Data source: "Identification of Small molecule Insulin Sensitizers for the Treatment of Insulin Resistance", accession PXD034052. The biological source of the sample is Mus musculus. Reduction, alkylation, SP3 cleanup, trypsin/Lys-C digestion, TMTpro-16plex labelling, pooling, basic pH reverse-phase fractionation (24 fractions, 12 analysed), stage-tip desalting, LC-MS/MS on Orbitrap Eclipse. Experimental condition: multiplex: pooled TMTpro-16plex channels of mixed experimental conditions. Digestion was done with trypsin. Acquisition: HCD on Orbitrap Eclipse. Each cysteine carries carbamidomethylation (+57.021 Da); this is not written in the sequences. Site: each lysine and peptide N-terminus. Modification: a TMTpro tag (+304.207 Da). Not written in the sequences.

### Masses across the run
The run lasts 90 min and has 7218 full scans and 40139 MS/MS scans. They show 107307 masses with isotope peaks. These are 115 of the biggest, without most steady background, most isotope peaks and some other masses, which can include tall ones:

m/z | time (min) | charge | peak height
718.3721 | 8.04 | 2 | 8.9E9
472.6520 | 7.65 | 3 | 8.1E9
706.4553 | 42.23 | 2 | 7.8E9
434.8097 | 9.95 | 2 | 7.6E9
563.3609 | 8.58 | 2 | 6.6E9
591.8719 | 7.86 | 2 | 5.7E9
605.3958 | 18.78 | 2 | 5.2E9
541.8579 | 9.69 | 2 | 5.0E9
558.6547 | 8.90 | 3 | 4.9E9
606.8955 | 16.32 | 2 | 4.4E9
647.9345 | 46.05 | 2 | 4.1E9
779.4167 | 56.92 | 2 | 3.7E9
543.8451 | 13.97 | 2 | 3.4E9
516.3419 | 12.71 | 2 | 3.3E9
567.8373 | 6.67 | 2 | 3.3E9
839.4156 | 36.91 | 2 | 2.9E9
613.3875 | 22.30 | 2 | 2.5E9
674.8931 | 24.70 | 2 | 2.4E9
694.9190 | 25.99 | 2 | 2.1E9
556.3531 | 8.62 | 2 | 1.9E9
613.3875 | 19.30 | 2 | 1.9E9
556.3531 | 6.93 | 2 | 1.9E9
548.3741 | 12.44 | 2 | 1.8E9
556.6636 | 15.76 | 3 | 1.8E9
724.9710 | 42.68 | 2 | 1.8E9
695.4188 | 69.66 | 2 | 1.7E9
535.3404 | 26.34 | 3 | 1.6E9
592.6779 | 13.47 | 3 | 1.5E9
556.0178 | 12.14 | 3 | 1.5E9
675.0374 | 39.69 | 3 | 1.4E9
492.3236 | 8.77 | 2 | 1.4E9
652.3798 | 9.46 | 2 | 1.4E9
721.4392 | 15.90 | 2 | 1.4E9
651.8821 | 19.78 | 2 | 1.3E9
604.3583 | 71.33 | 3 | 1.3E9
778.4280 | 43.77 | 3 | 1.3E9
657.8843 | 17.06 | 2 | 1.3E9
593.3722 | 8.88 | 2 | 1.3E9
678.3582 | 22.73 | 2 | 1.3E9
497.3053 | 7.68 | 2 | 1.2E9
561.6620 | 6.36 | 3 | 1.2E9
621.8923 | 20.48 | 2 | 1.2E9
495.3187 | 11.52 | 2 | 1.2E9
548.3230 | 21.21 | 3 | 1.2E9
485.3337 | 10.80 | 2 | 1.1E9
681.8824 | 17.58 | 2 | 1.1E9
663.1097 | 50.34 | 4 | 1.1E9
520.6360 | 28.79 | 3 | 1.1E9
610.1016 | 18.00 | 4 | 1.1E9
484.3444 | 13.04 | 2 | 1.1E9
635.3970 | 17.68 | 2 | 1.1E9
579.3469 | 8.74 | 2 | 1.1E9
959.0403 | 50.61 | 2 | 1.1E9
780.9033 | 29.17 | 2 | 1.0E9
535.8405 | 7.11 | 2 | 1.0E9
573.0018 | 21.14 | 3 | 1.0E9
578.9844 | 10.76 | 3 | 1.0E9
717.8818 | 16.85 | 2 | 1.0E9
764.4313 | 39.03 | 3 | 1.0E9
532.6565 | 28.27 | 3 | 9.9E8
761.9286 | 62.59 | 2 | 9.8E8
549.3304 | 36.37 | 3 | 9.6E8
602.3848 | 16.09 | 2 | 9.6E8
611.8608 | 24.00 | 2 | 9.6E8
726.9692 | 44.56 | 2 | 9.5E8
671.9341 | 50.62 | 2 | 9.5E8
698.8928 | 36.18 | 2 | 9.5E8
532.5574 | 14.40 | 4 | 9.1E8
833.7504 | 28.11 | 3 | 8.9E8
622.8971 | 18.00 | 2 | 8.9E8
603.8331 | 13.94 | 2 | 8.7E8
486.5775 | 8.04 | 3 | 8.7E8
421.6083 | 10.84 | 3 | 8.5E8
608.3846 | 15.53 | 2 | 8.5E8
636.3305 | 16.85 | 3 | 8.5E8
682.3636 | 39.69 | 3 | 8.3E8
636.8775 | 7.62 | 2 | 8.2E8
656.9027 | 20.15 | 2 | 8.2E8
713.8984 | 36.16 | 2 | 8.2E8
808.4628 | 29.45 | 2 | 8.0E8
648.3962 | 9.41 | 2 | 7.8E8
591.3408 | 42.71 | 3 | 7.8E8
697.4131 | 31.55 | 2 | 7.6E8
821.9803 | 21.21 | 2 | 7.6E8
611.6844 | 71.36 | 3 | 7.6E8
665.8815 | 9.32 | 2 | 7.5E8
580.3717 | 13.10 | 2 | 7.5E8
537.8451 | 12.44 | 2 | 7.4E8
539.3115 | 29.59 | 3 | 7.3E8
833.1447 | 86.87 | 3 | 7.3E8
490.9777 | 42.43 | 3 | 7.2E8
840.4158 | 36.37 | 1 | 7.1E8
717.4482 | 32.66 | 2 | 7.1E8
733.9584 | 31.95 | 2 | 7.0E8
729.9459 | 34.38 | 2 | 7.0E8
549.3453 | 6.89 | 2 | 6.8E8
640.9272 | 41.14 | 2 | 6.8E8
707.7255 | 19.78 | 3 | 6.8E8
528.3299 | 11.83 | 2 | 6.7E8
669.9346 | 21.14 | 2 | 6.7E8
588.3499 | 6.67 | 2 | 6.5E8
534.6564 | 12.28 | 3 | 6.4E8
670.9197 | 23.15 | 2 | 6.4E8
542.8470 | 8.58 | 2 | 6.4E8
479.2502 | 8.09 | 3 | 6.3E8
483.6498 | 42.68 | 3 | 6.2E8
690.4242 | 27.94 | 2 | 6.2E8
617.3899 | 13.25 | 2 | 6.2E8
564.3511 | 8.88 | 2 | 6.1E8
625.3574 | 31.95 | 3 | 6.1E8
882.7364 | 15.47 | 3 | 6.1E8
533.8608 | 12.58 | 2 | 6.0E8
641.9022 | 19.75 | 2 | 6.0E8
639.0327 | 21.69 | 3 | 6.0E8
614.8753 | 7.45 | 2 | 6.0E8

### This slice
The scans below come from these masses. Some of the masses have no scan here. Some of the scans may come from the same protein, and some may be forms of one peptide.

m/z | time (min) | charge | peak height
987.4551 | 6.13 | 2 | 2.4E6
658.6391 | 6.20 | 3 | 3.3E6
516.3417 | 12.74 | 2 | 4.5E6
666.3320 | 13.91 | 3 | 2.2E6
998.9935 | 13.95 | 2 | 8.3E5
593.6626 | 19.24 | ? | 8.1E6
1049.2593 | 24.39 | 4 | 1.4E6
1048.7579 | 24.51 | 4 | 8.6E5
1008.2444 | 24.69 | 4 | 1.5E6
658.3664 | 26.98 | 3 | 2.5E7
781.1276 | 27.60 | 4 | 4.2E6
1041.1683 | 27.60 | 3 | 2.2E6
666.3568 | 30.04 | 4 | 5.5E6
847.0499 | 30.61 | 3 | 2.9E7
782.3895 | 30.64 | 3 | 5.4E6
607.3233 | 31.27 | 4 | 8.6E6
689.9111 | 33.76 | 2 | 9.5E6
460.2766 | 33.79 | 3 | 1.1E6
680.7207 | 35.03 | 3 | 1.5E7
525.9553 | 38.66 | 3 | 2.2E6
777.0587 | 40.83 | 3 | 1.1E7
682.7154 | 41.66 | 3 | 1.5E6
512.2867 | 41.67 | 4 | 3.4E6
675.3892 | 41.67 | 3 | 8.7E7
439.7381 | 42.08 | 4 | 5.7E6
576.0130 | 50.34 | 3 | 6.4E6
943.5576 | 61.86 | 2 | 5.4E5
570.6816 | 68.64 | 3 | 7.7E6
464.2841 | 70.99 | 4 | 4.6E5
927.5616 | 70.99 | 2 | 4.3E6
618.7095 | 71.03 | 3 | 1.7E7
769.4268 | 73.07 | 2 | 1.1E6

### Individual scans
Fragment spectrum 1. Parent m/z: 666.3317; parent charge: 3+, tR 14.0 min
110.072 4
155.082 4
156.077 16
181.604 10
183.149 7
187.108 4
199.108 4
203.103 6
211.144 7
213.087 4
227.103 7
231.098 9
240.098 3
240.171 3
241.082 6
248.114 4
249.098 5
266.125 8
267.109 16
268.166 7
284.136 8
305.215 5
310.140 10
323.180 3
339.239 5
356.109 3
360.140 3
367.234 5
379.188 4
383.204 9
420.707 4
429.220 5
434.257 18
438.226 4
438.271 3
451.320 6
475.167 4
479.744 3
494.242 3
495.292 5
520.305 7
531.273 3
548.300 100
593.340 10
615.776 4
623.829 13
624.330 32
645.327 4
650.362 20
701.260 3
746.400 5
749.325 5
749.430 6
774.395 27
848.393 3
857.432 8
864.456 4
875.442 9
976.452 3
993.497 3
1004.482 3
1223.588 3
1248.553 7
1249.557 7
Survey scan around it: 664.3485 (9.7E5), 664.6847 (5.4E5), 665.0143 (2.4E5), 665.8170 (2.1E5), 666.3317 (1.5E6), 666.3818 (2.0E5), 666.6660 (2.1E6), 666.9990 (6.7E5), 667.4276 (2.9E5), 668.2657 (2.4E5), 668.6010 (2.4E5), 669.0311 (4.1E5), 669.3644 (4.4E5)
ID: ENPETEEDVGPIVQH, firm, 99%
From: Integrin alpha-V (Itgav, P43406)
Annotation: 156.077 y1 | 284.136 y2 | 383.204 y3 | 593.340 y5 | 650.362 y6 | 749.430 y7 | 864.456 y8 | 993.497 y9 | 1223.588 y11 | 434.257 b1 | 548.300 b2 | 774.395 b4 | 875.442 b5 | 1004.482 b6 | 1248.553 b8 | 266.125 y2-H2O | 267.109 y2-NH3 | 531.273 b2-NH3 | 857.432 b5-H2O | 520.305 a2 | 746.400 a4 | 155.082 GP internal | 183.149 PI-CO internal | 199.108 PE-CO internal | 203.103 ET-CO internal | 211.144 PI internal | 213.087 ET-H2O internal | 227.103 PE internal | 231.098 ET internal | 268.166 GPI internal | 360.140 ETE internal | 367.234 VGPI internal | 438.271 PIVQ internal | 475.167 TEED internal | 701.260 PETEED internal | 110.072 Imm-H | 305.215 whole tag | 1249.557 b8 isotope

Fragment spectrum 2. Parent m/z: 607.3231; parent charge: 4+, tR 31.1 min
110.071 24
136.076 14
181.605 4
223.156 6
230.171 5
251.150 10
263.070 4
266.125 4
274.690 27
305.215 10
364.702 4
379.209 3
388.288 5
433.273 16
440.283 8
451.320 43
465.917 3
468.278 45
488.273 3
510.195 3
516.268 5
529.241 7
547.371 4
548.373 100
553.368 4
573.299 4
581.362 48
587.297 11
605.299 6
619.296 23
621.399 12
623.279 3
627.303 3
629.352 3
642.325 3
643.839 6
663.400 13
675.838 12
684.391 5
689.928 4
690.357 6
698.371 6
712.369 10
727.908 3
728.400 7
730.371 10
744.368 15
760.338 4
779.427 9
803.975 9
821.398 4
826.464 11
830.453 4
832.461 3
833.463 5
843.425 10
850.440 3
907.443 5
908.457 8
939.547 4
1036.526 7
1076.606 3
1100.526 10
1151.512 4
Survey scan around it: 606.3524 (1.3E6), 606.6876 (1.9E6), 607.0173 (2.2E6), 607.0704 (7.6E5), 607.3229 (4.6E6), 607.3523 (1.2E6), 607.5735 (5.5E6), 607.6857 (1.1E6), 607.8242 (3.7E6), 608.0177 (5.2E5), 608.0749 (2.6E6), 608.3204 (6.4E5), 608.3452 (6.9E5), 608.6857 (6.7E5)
ID: YLM[Oxidation]DEGAHLHIYDPK, firm, 99%
From: UDP-glucose 6-dehydrogenase (Ugdh, O70475)
Annotation: 451.320 y1 | 548.373 y2 | 274.690 y2^2 | 663.400 y3 | 826.464 y4 | 939.547 y5 | 1076.606 y6 | 727.908 y10^2 | 468.278 b1 | 581.362 b2 | 728.400 b3 | 843.425 b4 | 1100.526 b7 | 619.296 b8^2 | 675.838 b9^2 | 744.368 b10^2 | 779.427 b4-CH4SO | 1036.526 b7-CH4SO | 440.283 a1 | 553.368 a2 | 223.156 HL-CO internal | 251.150 HL internal | 263.070 M[Oxidation]D internal | 266.125 GAH internal | 379.209 GAHL internal | 529.241 HIYD internal | 110.071 Imm-H | 136.076 Imm-Y | 305.215 whole tag

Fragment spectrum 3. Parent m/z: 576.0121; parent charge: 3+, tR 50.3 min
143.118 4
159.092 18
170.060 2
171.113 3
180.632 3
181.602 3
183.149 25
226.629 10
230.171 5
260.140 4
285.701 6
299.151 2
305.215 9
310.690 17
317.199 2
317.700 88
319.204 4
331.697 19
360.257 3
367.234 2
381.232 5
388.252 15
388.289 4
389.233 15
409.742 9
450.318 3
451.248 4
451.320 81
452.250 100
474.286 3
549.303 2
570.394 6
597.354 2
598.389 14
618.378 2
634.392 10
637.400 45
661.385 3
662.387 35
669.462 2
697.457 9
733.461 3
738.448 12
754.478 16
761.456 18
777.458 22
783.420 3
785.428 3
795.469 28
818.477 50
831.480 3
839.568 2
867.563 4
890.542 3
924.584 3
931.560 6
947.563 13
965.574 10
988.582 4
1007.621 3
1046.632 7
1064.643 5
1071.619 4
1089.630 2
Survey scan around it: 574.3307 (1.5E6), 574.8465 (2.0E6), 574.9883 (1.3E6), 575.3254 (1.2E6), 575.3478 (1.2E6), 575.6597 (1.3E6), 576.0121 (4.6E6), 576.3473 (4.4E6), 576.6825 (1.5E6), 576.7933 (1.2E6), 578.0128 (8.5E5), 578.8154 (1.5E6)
ID: M[Oxidation]PIVGLGTWK, good, 85%; alternatively M[Oxidation]PLVGLGTWK, speculative, 15%
The sequence fits with Ile and with Leu.
From: Aldose reductase-related protein 2 (Akr1b8, P45377) (or a close relative)
Annotation (best match): 451.320 y1 | 637.400 y2 | 319.204 y2^2 | 738.448 y3 | 795.469 y4 | 965.574 y6 | 1064.643 y7 | 452.250 b1 | 549.303 b2 | 662.387 b3 | 761.456 b4 | 818.477 b5 | 931.560 b6 | 988.582 b7 | 1089.630 b8 | 310.690 y2-NH3^2 | 777.458 y4-H2O | 389.233 y4-H2O^2 | 890.542 y5-H2O | 947.563 y6-H2O | 474.286 y6-H2O^2 | 1046.632 y7-H2O | 598.389 b3-CH4SO | 697.457 b4-CH4SO | 754.478 b5-CH4SO | 867.563 b6-CH4SO | 924.584 b7-CH4SO | 1071.619 b8-H2O | 634.392 a3 | 733.461 a4 | 143.118 GL-CO internal | 171.113 GL internal | 367.234 PIVG internal | 159.092 Imm-W | 305.215 whole tag

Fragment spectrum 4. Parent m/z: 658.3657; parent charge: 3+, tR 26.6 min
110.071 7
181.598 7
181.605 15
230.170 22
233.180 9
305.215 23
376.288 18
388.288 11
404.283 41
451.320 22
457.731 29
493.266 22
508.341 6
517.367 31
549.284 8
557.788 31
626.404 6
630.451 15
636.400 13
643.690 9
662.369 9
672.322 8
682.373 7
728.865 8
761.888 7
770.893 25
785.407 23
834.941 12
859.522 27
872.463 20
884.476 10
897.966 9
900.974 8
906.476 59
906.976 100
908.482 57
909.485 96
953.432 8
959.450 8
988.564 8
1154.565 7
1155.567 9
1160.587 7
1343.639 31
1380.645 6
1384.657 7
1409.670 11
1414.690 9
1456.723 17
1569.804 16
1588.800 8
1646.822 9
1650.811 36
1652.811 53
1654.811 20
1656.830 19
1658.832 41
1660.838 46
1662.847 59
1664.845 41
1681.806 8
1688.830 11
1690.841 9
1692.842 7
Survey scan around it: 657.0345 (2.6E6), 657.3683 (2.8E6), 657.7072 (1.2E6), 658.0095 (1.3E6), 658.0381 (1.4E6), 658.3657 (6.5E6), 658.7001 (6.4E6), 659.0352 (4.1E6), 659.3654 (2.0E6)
ID: VLIGGDETPEGQK plus a sodium ion in place of a proton (+21.982 Da), site not determined, good, 90%
From: UDP-glucose 6-dehydrogenase (Ugdh, O70475)
Annotation: 451.320 y1 | 636.400 y3 | 884.476 y5 | 493.266 y6^2 | 557.788 y7^2 | 1343.639 y10 | 672.322 y10^2 | 1456.723 y11 | 728.865 y11^2 | 1569.804 y12 | 785.407 y12^2 | 404.283 b1 | 517.367 b2 | 630.451 b3 | 859.522 b6 | 988.564 b7 | 376.288 a1 | 305.215 whole tag

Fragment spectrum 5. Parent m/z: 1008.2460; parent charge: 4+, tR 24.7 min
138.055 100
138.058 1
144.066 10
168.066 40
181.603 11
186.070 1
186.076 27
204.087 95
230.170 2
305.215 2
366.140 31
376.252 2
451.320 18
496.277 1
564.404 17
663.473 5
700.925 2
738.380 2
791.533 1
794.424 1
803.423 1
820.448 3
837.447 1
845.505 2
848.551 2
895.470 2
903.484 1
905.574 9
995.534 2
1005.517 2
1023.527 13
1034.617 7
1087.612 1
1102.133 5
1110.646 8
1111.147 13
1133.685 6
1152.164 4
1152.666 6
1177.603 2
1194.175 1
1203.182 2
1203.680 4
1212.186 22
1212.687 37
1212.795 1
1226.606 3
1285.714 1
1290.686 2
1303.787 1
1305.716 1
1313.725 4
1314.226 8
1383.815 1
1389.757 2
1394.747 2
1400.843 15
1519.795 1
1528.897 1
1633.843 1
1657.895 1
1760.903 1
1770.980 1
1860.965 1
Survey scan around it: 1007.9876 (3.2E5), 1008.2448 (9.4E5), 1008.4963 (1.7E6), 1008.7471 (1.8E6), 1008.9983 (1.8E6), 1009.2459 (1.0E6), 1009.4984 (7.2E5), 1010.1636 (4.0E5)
ID: ANTTQPGIVEGGQVLK with an N-glycan of about 1810 Da, composition not settled, good, 90%
From: Integrin alpha-V (Itgav, P43406)
Annotation: 451.320 y1 | 564.404 y2 | 663.473 y3 | 791.533 y4 | 848.551 y5 | 905.574 y6 | 1034.617 y7 | 1133.685 y8 | 1303.787 y10 | 1400.843 y11 | 700.925 y11^2 | 1528.897 y12 | 376.252 b1 | 820.448 b5 | 1087.612 b8 | 1383.815 y11-NH3 | 803.423 b5-NH3 | 138.055 HexNAc fragment oxonium | 144.066 HexNAc fragment oxonium | 168.066 HexNAc-2H2O oxonium | 186.076 HexNAc-H2O oxonium | 204.087 HexNAc oxonium | 366.140 HexHexNAc oxonium | 1110.646 Y0^2 | 1212.186 Y1^2 | 1313.725 Y2^2 | 1394.747 Y3^2 | 496.277 PGIVE internal | 305.215 whole tag | 1111.147 Y0^2 isotope | 1212.687 Y1^2 isotope | 1314.226 Y2^2 isotope

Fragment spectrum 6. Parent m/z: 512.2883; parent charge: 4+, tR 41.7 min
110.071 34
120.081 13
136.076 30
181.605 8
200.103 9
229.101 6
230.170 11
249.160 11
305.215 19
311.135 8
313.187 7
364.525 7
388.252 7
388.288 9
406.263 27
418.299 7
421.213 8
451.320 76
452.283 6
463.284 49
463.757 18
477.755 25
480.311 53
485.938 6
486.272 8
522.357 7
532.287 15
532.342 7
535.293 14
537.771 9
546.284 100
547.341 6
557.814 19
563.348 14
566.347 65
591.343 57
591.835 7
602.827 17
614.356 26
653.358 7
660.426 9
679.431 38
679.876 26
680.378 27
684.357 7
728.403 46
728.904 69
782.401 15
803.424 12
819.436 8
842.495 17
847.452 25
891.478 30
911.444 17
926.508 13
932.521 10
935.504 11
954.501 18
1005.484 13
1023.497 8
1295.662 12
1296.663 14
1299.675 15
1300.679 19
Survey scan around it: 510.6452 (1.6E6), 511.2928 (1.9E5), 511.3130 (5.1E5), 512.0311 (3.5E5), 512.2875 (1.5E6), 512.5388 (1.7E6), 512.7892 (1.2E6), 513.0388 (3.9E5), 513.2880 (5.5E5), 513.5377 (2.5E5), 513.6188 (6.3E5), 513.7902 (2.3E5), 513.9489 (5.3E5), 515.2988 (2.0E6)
ID: unidentified

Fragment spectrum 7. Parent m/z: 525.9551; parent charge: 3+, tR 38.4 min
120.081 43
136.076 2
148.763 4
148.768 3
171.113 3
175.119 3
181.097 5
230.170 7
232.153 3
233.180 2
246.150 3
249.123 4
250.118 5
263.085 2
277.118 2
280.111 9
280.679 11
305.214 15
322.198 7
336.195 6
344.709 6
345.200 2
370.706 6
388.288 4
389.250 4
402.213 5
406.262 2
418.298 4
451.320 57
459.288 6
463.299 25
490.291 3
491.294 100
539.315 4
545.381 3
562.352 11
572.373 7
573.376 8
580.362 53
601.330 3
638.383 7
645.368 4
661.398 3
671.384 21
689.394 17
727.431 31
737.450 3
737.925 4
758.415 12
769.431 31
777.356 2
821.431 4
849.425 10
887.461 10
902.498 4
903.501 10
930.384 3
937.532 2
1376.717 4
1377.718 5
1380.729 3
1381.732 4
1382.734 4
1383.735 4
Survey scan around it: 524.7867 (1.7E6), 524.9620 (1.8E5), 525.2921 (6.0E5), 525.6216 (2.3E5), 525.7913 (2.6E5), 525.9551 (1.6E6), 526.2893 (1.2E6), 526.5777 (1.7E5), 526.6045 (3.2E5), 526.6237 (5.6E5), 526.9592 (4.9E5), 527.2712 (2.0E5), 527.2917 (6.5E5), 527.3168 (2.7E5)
ID: WPTCFEK, firm, 99%
From: Aldose reductase-related protein 2 (Akr1b8, P45377)
Annotation: 451.320 y1 | 580.362 y2 | 727.431 y3 | 887.461 y4 | 491.294 b1 | 689.394 b3 | 849.425 b4 | 562.352 y2-H2O | 671.384 b3-H2O | 463.299 a1 | 661.398 a3 | 821.431 a4 | 249.123 FE-CO internal | 277.118 FE internal | 120.081 Imm-F | 305.214 whole tag

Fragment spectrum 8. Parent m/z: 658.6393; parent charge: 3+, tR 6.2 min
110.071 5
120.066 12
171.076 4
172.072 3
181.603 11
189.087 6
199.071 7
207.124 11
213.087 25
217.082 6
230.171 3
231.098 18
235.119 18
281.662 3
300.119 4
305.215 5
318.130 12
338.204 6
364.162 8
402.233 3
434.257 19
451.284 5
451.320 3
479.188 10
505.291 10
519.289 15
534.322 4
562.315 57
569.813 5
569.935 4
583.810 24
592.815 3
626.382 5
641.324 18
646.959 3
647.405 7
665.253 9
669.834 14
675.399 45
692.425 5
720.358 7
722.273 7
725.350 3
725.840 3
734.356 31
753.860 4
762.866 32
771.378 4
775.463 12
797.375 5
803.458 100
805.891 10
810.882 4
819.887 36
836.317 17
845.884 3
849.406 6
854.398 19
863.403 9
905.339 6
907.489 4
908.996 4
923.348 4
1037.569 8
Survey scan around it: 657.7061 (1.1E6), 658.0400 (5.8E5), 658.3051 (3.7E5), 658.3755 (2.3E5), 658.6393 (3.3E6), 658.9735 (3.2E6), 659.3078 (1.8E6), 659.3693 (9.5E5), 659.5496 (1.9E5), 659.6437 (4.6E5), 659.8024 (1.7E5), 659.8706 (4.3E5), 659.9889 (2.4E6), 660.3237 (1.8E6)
ID: EQLQPHEN[Deamidated]GEGNSET, firm, 99%
From: Integrin alpha-V (Itgav, P43406)
Annotation: 120.066 y1 | 434.257 b1 | 562.315 b2 | 675.399 b3 | 803.458 b4 | 1037.569 b6 | 519.289 b6^2 | 583.810 b7^2 | 641.324 b8^2 | 669.834 b9^2 | 734.356 b10^2 | 762.866 b11^2 | 819.887 b12^2 | 863.403 b13^2 | 231.098 y2-H2O | 318.130 y3-H2O | 725.350 b10-H2O^2 | 725.840 b10-NH3^2 | 753.860 b11-H2O^2 | 810.882 b12-H2O^2 | 854.398 b13-H2O^2 | 534.322 a2 | 647.405 a3 | 775.463 a4 | 172.072 GN internal | 189.087 SE-CO internal | 199.071 SE-H2O internal | 207.124 PH-CO internal | 217.082 SE internal | 235.119 PH internal | 364.162 PHE internal | 479.188 PHEN[Deamidated] internal | 665.253 PHEN[Deamidated]GE internal | 110.071 Imm-H | 305.215 whole tag

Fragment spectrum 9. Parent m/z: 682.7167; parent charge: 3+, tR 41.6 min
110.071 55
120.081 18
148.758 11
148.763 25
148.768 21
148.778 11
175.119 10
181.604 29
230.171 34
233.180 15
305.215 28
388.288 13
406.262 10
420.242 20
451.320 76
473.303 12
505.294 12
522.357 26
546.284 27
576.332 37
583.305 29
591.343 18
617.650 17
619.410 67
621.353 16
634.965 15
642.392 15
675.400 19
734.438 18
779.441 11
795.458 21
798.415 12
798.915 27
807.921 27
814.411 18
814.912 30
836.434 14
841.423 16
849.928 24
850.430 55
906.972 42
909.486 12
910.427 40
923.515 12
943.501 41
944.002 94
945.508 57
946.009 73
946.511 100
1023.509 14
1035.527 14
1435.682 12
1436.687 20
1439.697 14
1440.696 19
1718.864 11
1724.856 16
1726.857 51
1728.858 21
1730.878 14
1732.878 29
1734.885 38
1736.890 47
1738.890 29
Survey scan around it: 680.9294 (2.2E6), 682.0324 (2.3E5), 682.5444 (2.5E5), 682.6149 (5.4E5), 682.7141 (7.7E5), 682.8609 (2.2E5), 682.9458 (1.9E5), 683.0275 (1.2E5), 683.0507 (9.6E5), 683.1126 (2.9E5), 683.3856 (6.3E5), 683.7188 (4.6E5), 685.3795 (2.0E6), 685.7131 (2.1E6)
ID: unknown

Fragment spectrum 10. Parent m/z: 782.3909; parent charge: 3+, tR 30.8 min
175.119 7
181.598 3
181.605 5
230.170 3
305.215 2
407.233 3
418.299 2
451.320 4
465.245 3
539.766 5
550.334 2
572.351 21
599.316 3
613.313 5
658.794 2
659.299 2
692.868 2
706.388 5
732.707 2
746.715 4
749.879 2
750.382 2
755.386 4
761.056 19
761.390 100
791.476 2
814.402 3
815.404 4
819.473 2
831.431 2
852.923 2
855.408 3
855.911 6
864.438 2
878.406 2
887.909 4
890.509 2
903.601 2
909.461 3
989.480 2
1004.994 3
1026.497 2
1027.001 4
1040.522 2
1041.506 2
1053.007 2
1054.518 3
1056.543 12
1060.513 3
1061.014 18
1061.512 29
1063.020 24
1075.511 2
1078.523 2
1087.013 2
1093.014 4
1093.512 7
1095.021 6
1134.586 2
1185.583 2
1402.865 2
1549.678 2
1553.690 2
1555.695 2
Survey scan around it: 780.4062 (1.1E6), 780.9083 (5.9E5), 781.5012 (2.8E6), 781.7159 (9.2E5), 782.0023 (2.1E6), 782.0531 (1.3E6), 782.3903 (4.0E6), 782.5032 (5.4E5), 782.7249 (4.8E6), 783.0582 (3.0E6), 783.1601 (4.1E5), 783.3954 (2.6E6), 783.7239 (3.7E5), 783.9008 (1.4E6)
ID: CIGAIAM[Oxidation]TEPGAGSDLQGVR, carrying a sodium ion in place of a proton (+21.982 Da) at an undetermined site, tentative, 40%
From: Long-chain specific acyl-CoA dehydrogenase, mitochondrial (Acadl, P51174), if the peptide is right
Annotation: 175.119 y1 | 572.351 y5 | 831.431 y8 | 1056.543 y11 | 855.911 y17^2 | 465.245 b1 | 706.388 b4 | 819.473 b5 | 890.509 b6 | 814.402 y8-NH3 | 550.334 a2 | 791.476 a5 | 761.056 precursor-CH4SO^3 | 305.215 whole tag

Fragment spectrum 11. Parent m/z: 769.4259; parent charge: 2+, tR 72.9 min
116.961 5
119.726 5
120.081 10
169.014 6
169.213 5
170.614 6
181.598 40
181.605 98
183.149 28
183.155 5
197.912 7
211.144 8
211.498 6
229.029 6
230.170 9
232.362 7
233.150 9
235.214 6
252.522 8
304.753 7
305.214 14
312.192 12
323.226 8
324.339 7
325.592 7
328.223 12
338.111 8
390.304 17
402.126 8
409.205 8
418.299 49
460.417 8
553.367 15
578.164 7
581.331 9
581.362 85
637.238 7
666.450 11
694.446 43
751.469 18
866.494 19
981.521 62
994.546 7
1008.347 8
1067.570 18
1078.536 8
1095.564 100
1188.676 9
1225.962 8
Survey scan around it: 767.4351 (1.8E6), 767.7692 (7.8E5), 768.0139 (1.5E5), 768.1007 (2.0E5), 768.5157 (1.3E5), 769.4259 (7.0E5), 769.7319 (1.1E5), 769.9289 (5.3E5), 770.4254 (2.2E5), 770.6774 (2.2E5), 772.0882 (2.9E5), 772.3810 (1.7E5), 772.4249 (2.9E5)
ID: IYIGDDNPLTL, firm, 99%
From: Integrin alpha-V (Itgav, P43406)
Annotation: 233.150 y2 | 418.299 b1 | 581.362 b2 | 694.446 b3 | 751.469 b4 | 866.494 b5 | 981.521 b6 | 1095.564 b7 | 328.223 y3-H2O | 1078.536 b7-NH3 | 390.304 a1 | 553.367 a2 | 666.450 a3 | 1067.570 a7 | 183.149 PL-CO internal | 211.144 PL internal | 312.192 PLT internal | 402.126 GDDN internal | 305.214 whole tag

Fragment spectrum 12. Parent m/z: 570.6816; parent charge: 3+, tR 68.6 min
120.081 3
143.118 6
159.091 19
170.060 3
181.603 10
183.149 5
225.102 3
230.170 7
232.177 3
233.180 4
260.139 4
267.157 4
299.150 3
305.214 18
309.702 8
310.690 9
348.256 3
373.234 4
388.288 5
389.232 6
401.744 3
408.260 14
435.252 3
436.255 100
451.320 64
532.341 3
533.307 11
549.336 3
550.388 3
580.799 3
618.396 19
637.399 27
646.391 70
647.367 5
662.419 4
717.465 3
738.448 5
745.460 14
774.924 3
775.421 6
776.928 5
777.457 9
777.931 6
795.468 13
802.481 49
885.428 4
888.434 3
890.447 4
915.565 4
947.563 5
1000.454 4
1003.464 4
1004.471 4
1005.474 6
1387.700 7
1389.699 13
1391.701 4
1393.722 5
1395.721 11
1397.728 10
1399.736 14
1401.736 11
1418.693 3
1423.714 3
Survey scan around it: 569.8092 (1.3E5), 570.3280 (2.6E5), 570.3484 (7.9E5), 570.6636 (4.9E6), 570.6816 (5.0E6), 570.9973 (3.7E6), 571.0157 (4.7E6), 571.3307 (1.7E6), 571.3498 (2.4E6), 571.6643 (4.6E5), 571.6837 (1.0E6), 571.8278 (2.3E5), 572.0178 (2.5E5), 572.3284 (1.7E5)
Against scan 3, the neutral mass is about 15.99 Da lighter. The peaks in common include scan 3's y1, y2, y3 and y4. Moved by the same mass: scan 3's b1 to 436.255, b2 to 533.307, b3 to 646.391, b4 to 745.460, b5 to 802.481.
ID: MPIVGLGTWK, good, 85%; alternatively MPLVGLGTWK, speculative, 15%
The sequence fits with Ile and with Leu.
From: Aldose reductase-related protein 2 (Akr1b8, P45377) (or a close relative)
Annotation (best match): 451.320 y1 | 637.399 y2 | 738.448 y3 | 795.468 y4 | 436.255 b1 | 533.307 b2 | 646.391 b3 | 745.460 b4 | 802.481 b5 | 915.565 b6 | 310.690 y2-NH3^2 | 777.457 y4-H2O | 389.232 y4-H2O^2 | 947.563 y6-H2O | 408.260 a1 | 618.396 a3 | 717.465 a4 | 159.091 Imm-W | 305.214 whole tag

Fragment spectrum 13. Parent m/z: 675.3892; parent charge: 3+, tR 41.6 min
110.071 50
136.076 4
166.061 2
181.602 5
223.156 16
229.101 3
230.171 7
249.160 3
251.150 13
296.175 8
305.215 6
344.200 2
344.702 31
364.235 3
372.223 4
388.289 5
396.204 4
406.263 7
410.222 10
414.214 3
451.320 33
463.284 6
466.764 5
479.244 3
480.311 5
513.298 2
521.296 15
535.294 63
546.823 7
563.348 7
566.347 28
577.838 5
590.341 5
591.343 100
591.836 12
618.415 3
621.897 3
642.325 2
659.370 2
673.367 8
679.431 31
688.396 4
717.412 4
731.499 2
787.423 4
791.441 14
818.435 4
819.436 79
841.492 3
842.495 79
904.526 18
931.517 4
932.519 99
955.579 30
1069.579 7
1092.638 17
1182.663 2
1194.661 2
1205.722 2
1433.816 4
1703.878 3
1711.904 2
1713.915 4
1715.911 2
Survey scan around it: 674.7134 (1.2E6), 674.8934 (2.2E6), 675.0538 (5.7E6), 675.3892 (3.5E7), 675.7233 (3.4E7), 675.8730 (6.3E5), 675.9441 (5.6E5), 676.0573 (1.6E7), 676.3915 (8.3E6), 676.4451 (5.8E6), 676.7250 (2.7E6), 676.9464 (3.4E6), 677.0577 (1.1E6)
ID: TGQPMIHIYLDK, firm, 99%
From: RNA-binding protein EWS (Ewsr1, Q61545)
Annotation: 451.320 y1 | 566.347 y2 | 679.431 y3 | 842.495 y4 | 955.579 y5 | 1092.638 y6 | 546.823 y6^2 | 1205.722 y7 | 1433.816 y9 | 717.412 y9^2 | 521.296 y10^3 | 406.263 b1 | 463.284 b2 | 591.343 b3 | 688.396 b4 | 819.436 b5 | 932.519 b6 | 1069.579 b7 | 535.294 b7^2 | 1182.663 b8 | 591.836 b8^2 | 673.367 b9^2 | 787.423 b11^2 | 563.348 a3 | 791.441 a5 | 904.526 a6 | 223.156 IH-CO internal | 229.101 PM internal | 251.150 IH internal | 364.235 IHI internal | 414.214 HIY internal | 479.244 PMIH internal | 110.071 Imm-H | 136.076 Imm-Y | 305.215 whole tag

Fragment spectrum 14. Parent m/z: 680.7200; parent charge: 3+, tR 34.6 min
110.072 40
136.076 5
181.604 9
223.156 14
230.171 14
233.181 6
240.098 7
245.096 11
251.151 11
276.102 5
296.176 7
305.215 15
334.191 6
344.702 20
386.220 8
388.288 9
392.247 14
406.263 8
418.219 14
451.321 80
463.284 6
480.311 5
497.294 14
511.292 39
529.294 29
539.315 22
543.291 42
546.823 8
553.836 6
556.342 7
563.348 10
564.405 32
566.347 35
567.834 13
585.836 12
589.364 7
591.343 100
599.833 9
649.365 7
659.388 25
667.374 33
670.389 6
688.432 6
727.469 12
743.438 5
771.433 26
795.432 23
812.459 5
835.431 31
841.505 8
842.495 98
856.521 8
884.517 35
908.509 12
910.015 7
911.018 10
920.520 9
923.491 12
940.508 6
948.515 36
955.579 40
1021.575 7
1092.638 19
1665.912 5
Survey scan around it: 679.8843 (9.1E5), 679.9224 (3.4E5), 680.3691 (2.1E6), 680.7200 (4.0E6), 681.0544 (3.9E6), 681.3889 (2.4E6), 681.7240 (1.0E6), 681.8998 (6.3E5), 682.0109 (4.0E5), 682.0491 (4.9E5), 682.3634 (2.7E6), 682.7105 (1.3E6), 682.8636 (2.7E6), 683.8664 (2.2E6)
Relative to scan 13, this peptide measures about 15.99 Da heavier. The peaks in common include scan 13's b2, b3, y1, y2, y4, y5, y6 and y6^2. Moved by the same mass, divided by the ion's charge: scan 13's b5 to 835.431, b6 to 948.515, b7^2 to 543.291, b8^2 to 599.833.
ID: TGQPM[Oxidation]IHIYLDK, firm, 99%
From: RNA-binding protein EWS (Ewsr1, Q61545)
Annotation: 451.321 y1 | 566.347 y2 | 842.495 y4 | 955.579 y5 | 1092.638 y6 | 546.823 y6^2 | 406.263 b1 | 463.284 b2 | 591.343 b3 | 835.431 b5 | 948.515 b6 | 543.291 b7^2 | 599.833 b8^2 | 670.389 b4-H2O | 771.433 b5-CH4SO | 884.517 b6-CH4SO | 1021.575 b7-CH4SO | 563.348 a3 | 920.520 a6 | 659.388 precursor-CH4SO^3 | 223.156 IH-CO internal | 245.096 PM[Oxidation] internal | 251.151 IH internal | 110.072 Imm-H | 136.076 Imm-Y | 305.215 whole tag

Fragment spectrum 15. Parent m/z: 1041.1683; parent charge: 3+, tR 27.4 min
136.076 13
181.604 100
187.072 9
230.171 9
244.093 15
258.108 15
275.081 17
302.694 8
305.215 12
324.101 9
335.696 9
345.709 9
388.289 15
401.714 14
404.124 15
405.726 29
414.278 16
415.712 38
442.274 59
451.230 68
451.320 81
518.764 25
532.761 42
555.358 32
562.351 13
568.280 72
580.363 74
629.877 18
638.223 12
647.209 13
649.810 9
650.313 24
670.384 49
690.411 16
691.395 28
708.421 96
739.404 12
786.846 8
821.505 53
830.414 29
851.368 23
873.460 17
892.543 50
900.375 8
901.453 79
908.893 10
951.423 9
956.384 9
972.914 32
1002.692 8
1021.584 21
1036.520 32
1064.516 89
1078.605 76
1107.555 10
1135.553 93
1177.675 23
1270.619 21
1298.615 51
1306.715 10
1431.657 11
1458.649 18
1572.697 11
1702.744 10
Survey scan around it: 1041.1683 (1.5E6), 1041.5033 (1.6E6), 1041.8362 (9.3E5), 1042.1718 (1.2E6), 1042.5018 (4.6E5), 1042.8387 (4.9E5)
ID: HIDCAYAYCNENEVGEAIQEK, firm, 99%
From: Aldose reductase-related protein 2 (Akr1b8, P45377)
Annotation: 451.320 y1 | 580.363 y2 | 708.421 y3 | 821.505 y4 | 892.543 y5 | 1021.584 y6 | 1078.605 y7 | 1177.675 y8 | 1306.715 y9 | 442.274 b1 | 555.358 b2 | 670.384 b3 | 335.696 b3^2 | 830.414 b4 | 415.712 b4^2 | 901.453 b5 | 451.230 b5^2 | 1064.516 b6 | 532.761 b6^2 | 1135.553 b7 | 568.280 b7^2 | 1298.615 b8 | 649.810 b8^2 | 1458.649 b9 | 1572.697 b10 | 786.846 b10^2 | 851.368 b11^2 | 972.914 b13^2 | 562.351 y2-H2O | 690.411 y3-H2O | 691.395 y3-NH3 | 345.709 y3-H2O^2 | 414.278 a1 | 873.460 a5 | 1036.520 a6 | 1107.555 a7 | 1270.619 a8 | 187.072 GE internal | 244.093 NE internal | 258.108 QE internal | 275.081 CN internal | 324.101 YC internal | 404.124 CNE internal | 136.076 Imm-Y | 305.215 whole tag

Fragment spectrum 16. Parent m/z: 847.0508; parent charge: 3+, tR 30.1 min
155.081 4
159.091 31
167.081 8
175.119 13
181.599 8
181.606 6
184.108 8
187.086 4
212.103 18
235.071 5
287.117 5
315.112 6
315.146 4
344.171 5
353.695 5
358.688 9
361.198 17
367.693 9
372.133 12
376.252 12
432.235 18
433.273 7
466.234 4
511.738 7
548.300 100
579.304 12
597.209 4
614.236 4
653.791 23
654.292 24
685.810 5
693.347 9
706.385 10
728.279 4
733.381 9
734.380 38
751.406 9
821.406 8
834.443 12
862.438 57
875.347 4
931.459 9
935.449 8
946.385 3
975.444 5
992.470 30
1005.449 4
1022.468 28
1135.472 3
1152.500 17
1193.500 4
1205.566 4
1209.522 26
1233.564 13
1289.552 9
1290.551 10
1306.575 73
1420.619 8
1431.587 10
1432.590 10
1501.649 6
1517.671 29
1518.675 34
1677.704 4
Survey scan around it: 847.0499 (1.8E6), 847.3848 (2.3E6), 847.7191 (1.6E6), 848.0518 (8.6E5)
ID: AGDWQCPNPGCGNQNFAWR, firm, 99%
From: RNA-binding protein EWS (Ewsr1, Q61545)
Annotation: 175.119 y1 | 361.198 y2 | 432.235 y3 | 579.304 y4 | 693.347 y5 | 821.406 y6 | 935.449 y7 | 992.470 y8 | 1152.500 y9 | 1209.522 y10 | 1306.575 y11 | 653.791 y11^2 | 1420.619 y12 | 1517.671 y13 | 1677.704 y14 | 376.252 b1 | 433.273 b2 | 548.300 b3 | 734.380 b4 | 862.438 b5 | 1022.468 b6 | 1233.564 b8 | 344.171 y2-NH3 | 975.444 y8-NH3 | 1135.472 y9-NH3 | 1289.552 y11-NH3 | 1005.449 b6-NH3 | 706.385 a4 | 834.443 a5 | 1205.566 a8 | 155.081 PG internal | 184.108 PN-CO internal | 212.103 PN internal | 315.112 PGC internal | 315.146 WQ internal | 372.133 CPN internal | 614.236 PGCGNQ internal | 159.091 Imm-W | 654.292 y11^2 isotope | 1290.551 y11-NH3 isotope | 1518.675 y13 isotope

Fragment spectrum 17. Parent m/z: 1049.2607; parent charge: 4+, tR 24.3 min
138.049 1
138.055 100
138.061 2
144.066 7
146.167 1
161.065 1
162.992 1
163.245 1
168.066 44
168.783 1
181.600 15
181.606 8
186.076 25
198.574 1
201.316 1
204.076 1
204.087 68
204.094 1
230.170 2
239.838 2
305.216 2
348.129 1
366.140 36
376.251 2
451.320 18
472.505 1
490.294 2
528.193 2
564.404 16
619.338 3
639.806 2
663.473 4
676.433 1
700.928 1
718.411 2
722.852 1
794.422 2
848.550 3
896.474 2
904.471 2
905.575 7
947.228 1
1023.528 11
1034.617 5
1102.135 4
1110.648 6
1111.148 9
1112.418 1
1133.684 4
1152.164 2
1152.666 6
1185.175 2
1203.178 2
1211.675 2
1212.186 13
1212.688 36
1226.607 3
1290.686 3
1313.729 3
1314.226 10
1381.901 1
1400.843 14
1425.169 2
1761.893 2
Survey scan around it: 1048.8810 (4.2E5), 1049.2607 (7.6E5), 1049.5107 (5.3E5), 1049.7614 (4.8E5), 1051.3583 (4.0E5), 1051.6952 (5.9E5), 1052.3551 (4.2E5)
ID: ANTTQPGIVEGGQVLK carrying about 1972 Da of N-glycan of unsettled composition, taking the precursor as the M+2 isotope peak, good, 90%
From: Integrin alpha-V (Itgav, P43406)
Annotation: 451.320 y1 | 564.404 y2 | 663.473 y3 | 848.550 y5 | 905.575 y6 | 1034.617 y7 | 1133.684 y8 | 1400.843 y11 | 700.928 y11^2 | 376.251 b1 | 490.294 b2 | 138.055 HexNAc fragment oxonium | 144.066 HexNAc fragment oxonium | 168.066 HexNAc-2H2O oxonium | 186.076 HexNAc-H2O oxonium | 204.087 HexNAc oxonium | 366.140 HexHexNAc oxonium | 528.193 Hex2HexNAc oxonium | 1110.648 Y0^2 | 1212.186 Y1^2 | 1313.729 Y2^2 | 305.216 whole tag | 1111.148 Y0^2 isotope | 1212.688 Y1^2 isotope | 1314.226 Y2^2 isotope

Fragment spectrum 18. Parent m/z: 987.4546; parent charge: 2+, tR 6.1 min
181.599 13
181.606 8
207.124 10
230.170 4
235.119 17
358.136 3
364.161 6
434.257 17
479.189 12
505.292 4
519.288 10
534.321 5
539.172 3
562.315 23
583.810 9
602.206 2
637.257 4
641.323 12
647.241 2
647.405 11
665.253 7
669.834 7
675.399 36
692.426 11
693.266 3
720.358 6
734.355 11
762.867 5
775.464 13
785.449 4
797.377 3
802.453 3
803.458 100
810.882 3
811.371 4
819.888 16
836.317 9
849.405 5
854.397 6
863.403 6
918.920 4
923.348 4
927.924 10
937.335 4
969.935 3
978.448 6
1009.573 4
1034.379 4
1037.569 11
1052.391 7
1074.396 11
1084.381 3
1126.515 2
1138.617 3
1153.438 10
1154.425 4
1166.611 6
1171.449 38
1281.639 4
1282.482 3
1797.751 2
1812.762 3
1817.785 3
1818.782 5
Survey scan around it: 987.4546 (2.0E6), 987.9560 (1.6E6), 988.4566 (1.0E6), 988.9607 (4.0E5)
Same neutral mass as scan 8, at another charge and at about the same time. Recurring here: that scan's b6, b7^2, b8^2, b9^2, b10^2, b11^2, b12^2 and b13^2.
ID: EQLQPHEN[Deamidated]GEGNSET, firm, 99%
From: Integrin alpha-V (Itgav, P43406)
Annotation: 693.266 y7 | 937.335 y9 | 1074.396 y10 | 1171.449 y11 | 434.257 b1 | 562.315 b2 | 675.399 b3 | 803.458 b4 | 1037.569 b6 | 1166.611 b7 | 583.810 b7^2 | 1281.639 b8 | 641.323 b8^2 | 669.834 b9^2 | 734.355 b10^2 | 762.867 b11^2 | 819.888 b12^2 | 863.403 b13^2 | 927.924 b14^2 | 1153.438 y11-H2O | 1154.425 y11-NH3 | 1282.482 y12-NH3 | 785.449 b4-H2O | 810.882 b12-H2O^2 | 811.371 b12-NH3^2 | 854.397 b13-H2O^2 | 918.920 b14-H2O^2 | 534.321 a2 | 647.405 a3 | 775.464 a4 | 1009.573 a6 | 1138.617 a7 | 978.448 precursor-H2O^2 | 207.124 PH-CO internal | 235.119 PH internal | 358.136 GEGN internal | 364.161 PHE internal | 479.189 PHEN[Deamidated] internal | 665.253 PHEN[Deamidated]GE internal

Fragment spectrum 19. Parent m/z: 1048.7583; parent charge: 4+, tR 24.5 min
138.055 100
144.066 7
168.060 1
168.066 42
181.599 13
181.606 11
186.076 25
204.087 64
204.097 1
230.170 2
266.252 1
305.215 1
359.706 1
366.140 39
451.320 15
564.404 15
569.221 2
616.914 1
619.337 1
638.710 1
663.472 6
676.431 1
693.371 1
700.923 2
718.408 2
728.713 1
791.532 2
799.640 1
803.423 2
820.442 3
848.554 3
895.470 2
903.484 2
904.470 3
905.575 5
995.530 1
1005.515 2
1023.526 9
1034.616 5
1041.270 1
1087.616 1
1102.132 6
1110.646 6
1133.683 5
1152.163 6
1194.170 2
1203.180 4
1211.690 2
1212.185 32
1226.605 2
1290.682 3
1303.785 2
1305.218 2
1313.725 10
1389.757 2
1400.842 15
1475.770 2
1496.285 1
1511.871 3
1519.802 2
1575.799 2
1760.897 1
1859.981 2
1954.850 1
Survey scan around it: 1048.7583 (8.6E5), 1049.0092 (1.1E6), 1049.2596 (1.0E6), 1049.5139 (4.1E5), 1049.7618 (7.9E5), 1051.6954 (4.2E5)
ID: ANTTQPGIVEGGQVLK, glycosylated (about 1972 Da of glycan, composition uncertain), good, 90%
From: Integrin alpha-V (Itgav, P43406)
Annotation: 451.320 y1 | 564.404 y2 | 663.472 y3 | 791.532 y4 | 848.554 y5 | 905.575 y6 | 1034.616 y7 | 1133.683 y8 | 1303.785 y10 | 1400.842 y11 | 700.923 y11^2 | 820.442 b5 | 1087.616 b8 | 1511.871 y12-NH3 | 803.423 b5-NH3 | 138.055 HexNAc fragment oxonium | 144.066 HexNAc fragment oxonium | 168.066 HexNAc-2H2O oxonium | 186.076 HexNAc-H2O oxonium | 204.087 HexNAc oxonium | 366.140 HexHexNAc oxonium | 1110.646 Y0^2 | 1212.185 Y1^2 | 1313.725 Y2^2 | 1475.770 Y4^2 | 305.215 whole tag

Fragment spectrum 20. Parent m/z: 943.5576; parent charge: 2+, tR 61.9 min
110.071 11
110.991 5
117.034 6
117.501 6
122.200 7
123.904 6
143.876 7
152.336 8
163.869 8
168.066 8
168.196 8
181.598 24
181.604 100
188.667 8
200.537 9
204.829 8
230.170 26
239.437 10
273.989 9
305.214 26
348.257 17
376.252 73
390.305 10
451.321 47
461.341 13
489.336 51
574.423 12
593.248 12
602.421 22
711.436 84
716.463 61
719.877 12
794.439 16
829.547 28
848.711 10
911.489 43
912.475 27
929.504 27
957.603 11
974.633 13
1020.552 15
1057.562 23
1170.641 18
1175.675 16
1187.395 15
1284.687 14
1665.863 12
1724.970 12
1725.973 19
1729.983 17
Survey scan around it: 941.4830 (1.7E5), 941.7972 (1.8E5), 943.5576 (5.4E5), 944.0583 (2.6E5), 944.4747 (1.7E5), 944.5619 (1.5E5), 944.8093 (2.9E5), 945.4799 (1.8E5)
ID: AILNLQW[Dioxidation]PYK, good, 90%
From: Integrin alpha-V (Itgav, P43406)
Annotation: 451.321 y1 | 711.436 y3 | 929.504 y4 | 1057.562 y5 | 1170.641 y6 | 1284.687 y7 | 376.252 b1 | 489.336 b2 | 602.421 b3 | 716.463 b4 | 829.547 b5 | 957.603 b6 | 1175.675 b7 | 911.489 y4-H2O | 912.475 y4-NH3 | 348.257 a1 | 461.341 a2 | 574.423 a3 | 305.214 whole tag

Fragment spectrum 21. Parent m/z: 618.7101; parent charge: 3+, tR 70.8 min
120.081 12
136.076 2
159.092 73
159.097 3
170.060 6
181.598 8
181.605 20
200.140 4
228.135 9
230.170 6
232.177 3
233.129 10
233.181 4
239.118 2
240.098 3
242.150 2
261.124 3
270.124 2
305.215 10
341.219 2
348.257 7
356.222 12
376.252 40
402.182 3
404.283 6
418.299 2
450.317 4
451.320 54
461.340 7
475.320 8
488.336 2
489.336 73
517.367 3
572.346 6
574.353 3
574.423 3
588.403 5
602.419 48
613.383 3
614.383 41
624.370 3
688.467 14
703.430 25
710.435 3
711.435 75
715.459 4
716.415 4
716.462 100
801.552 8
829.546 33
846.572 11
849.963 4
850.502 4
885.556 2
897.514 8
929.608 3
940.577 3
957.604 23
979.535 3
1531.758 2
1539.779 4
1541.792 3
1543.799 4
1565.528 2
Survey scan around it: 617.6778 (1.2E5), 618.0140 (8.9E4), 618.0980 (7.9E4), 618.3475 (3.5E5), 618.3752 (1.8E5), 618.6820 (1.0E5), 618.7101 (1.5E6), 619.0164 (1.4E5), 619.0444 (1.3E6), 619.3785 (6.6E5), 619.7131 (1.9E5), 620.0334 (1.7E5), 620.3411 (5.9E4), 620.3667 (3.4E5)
Against scan 20, this peptide measures about 31.99 Da lighter. Shared peaks include that scan's b1, b2, b3, b4, b5, b6, y1 and y3. Shifted by that mass: scan 20's y4 to 897.514.
ID: AILNLQWPYK, firm, 99%
From: Integrin alpha-V (Itgav, P43406)
Annotation: 451.320 y1 | 614.383 y2 | 711.435 y3 | 356.222 y3^2 | 897.514 y4 | 376.252 b1 | 489.336 b2 | 602.419 b3 | 716.462 b4 | 829.546 b5 | 957.604 b6 | 940.577 b6-NH3 | 348.257 a1 | 461.340 a2 | 574.423 a3 | 688.467 a4 | 801.552 a5 | 929.608 a6 | 200.140 LN-CO internal | 228.135 LN internal | 233.129 PY-CO internal | 242.150 LQ internal | 261.124 PY internal | 341.219 ILN internal | 136.076 Imm-Y | 159.092 Imm-W | 305.215 whole tag

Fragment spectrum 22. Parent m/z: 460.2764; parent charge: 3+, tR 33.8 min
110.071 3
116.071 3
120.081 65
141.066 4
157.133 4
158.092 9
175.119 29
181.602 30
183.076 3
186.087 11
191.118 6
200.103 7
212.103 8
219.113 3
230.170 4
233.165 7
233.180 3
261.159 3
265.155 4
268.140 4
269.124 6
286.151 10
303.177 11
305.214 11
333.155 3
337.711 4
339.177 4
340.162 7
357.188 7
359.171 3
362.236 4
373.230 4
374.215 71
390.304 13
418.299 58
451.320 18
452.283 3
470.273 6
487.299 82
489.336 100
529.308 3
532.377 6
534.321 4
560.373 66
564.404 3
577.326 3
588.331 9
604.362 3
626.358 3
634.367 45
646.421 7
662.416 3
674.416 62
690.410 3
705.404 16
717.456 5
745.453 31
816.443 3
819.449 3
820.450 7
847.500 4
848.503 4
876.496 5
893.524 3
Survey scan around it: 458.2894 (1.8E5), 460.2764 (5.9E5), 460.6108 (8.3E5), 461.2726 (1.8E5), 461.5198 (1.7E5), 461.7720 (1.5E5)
ID: LAANAFLAQR, firm, 99%
From: UDP-glucose 6-dehydrogenase (Ugdh, O70475)
Annotation: 175.119 y1 | 303.177 y2 | 374.215 y3 | 487.299 y4 | 634.367 y5 | 705.404 y6 | 819.449 y7 | 418.299 b1 | 489.336 b2 | 560.373 b3 | 674.416 b4 | 745.453 b5 | 158.092 y1-NH3 | 286.151 y2-NH3 | 357.188 y3-NH3 | 470.273 y4-NH3 | 390.304 a1 | 532.377 a3 | 646.421 a4 | 717.456 a5 | 186.087 AN internal | 191.118 AF-CO internal | 200.103 AQ internal | 219.113 AF internal | 233.165 FL-CO internal | 261.159 FL internal | 333.155 NAF internal | 120.081 Imm-F | 305.214 whole tag

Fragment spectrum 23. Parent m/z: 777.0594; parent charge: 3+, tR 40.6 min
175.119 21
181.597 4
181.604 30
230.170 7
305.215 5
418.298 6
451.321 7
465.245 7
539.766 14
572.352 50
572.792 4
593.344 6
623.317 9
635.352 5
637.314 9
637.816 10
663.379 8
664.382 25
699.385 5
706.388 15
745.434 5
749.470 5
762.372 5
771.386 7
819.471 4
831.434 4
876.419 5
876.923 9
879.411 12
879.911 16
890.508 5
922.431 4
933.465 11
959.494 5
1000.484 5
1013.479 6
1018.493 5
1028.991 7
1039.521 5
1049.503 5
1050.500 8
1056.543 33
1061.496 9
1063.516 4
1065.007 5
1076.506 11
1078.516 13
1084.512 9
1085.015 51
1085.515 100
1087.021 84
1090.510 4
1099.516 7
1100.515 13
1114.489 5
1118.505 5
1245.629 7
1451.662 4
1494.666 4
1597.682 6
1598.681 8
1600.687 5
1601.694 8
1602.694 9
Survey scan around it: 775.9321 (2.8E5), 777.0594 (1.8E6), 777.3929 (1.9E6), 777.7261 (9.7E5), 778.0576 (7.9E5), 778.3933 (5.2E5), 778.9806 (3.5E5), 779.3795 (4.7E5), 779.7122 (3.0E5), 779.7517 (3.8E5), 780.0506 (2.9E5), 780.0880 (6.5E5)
ID: CIGAIAMTEPGAGSDLQGVR, carrying a sodium ion in place of a proton (+21.982 Da) at an undetermined site, good, 90%
From: Long-chain specific acyl-CoA dehydrogenase, mitochondrial (Acadl, P51174)
Annotation: 175.119 y1 | 572.352 y5 | 831.434 y8 | 959.494 y10 | 1056.543 y11 | 876.419 y18^2 | 465.245 b1 | 635.352 b3 | 706.388 b4 | 819.471 b5 | 890.508 b6 | 1039.521 y11-NH3 | 771.386 precursor-NH3^3 | 305.215 whole tag | 876.923 y18^2 isotope

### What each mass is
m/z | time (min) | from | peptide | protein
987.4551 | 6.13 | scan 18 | EQLQPHEN[Deamidated]GEGNSET | Itgav
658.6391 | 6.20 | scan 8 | EQLQPHEN[Deamidated]GEGNSET | Itgav
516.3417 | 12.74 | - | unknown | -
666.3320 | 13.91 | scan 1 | ENPETEEDVGPIVQH | Itgav
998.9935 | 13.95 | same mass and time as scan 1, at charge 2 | ENPETEEDVGPIVQH | Itgav
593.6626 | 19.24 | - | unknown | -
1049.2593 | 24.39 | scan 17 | ANTTQPGIVEGGQVLK, glycosylated (about 1972 Da of glycan, composition uncertain), taking the precursor as the M+2 isotope peak | Itgav
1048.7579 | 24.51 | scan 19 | ANTTQPGIVEGGQVLK, glycosylated (about 1972 Da of glycan, composition uncertain) | Itgav
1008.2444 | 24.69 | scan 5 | ANTTQPGIVEGGQVLK plus an N-glycan near 1810 Da; its composition is open | Itgav
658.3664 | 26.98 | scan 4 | VLIGGDETPEGQK + a sodium ion in place of a proton (+21.982 Da) (site open) | Ugdh
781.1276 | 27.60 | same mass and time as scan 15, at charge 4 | HIDCAYAYCNENEVGEAIQEK | Akr1b8
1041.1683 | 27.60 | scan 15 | HIDCAYAYCNENEVGEAIQEK | Akr1b8
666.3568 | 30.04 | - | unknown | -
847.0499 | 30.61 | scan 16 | AGDWQCPNPGCGNQNFAWR | Ewsr1
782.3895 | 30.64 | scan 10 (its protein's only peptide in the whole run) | CIGAIAM[Oxidation]TEPGAGSDLQGVR with a sodium ion in place of a proton (+21.982 Da) (unlocalised) (only a guess) | Acadl, if the peptide is right (rests on one peptide)
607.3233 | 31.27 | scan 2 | YLM[Oxidation]DEGAHLHIYDPK | Ugdh
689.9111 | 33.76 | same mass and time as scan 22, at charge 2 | LAANAFLAQR | Ugdh
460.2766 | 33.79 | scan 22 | LAANAFLAQR | Ugdh
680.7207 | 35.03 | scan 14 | TGQPM[Oxidation]IHIYLDK | Ewsr1
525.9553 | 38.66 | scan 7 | WPTCFEK | Akr1b8
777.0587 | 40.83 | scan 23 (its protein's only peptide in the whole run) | CIGAIAMTEPGAGSDLQGVR with a sodium ion in place of a proton (+21.982 Da); the site is not settled | Acadl (rests on one peptide)
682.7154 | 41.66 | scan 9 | unknown | -
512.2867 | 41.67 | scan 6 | unknown | -
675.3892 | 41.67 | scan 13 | TGQPMIHIYLDK | Ewsr1
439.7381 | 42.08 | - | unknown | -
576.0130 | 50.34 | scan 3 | M[Oxidation]PIVGLGTWK | Akr1b8 (or a close relative)
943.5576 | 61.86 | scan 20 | AILNLQW[Dioxidation]PYK | Itgav
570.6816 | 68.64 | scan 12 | MPIVGLGTWK | Akr1b8 (or a close relative)
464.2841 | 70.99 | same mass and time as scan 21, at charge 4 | AILNLQWPYK | Itgav
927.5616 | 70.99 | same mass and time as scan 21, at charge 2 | AILNLQWPYK | Itgav
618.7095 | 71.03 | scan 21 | AILNLQWPYK | Itgav
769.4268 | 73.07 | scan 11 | IYIGDDNPLTL | Itgav

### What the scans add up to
- Scans 1, 5, 8, 11, 17, 18, 19, 20 and 21: 5 peptides of Integrin alpha-V (Itgav, P43406). These scans cover residues 73-88, 647-657, 794-808, 823-832 and 1030-1044 of its 1044 residues.
- Scans 2, 4 and 22: 3 peptides of UDP-glucose 6-dehydrogenase (Ugdh, O70475). These scans cover residues 178-190, 221-230 and 356-370 of its 493 residues.
- Scans 3, 7, 12 and 15: 3 peptides of Aldose reductase-related protein 2 (Akr1b8, P45377). These scans cover residues 13-22, 42-62 and 80-86 of its 316 residues. 1 of the peptides could also come from a close relative.
- Scans 13, 14 and 16: 2 peptides of RNA-binding protein EWS (Ewsr1, Q61545). These scans cover residues 392-403 and 518-536 of its 655 residues.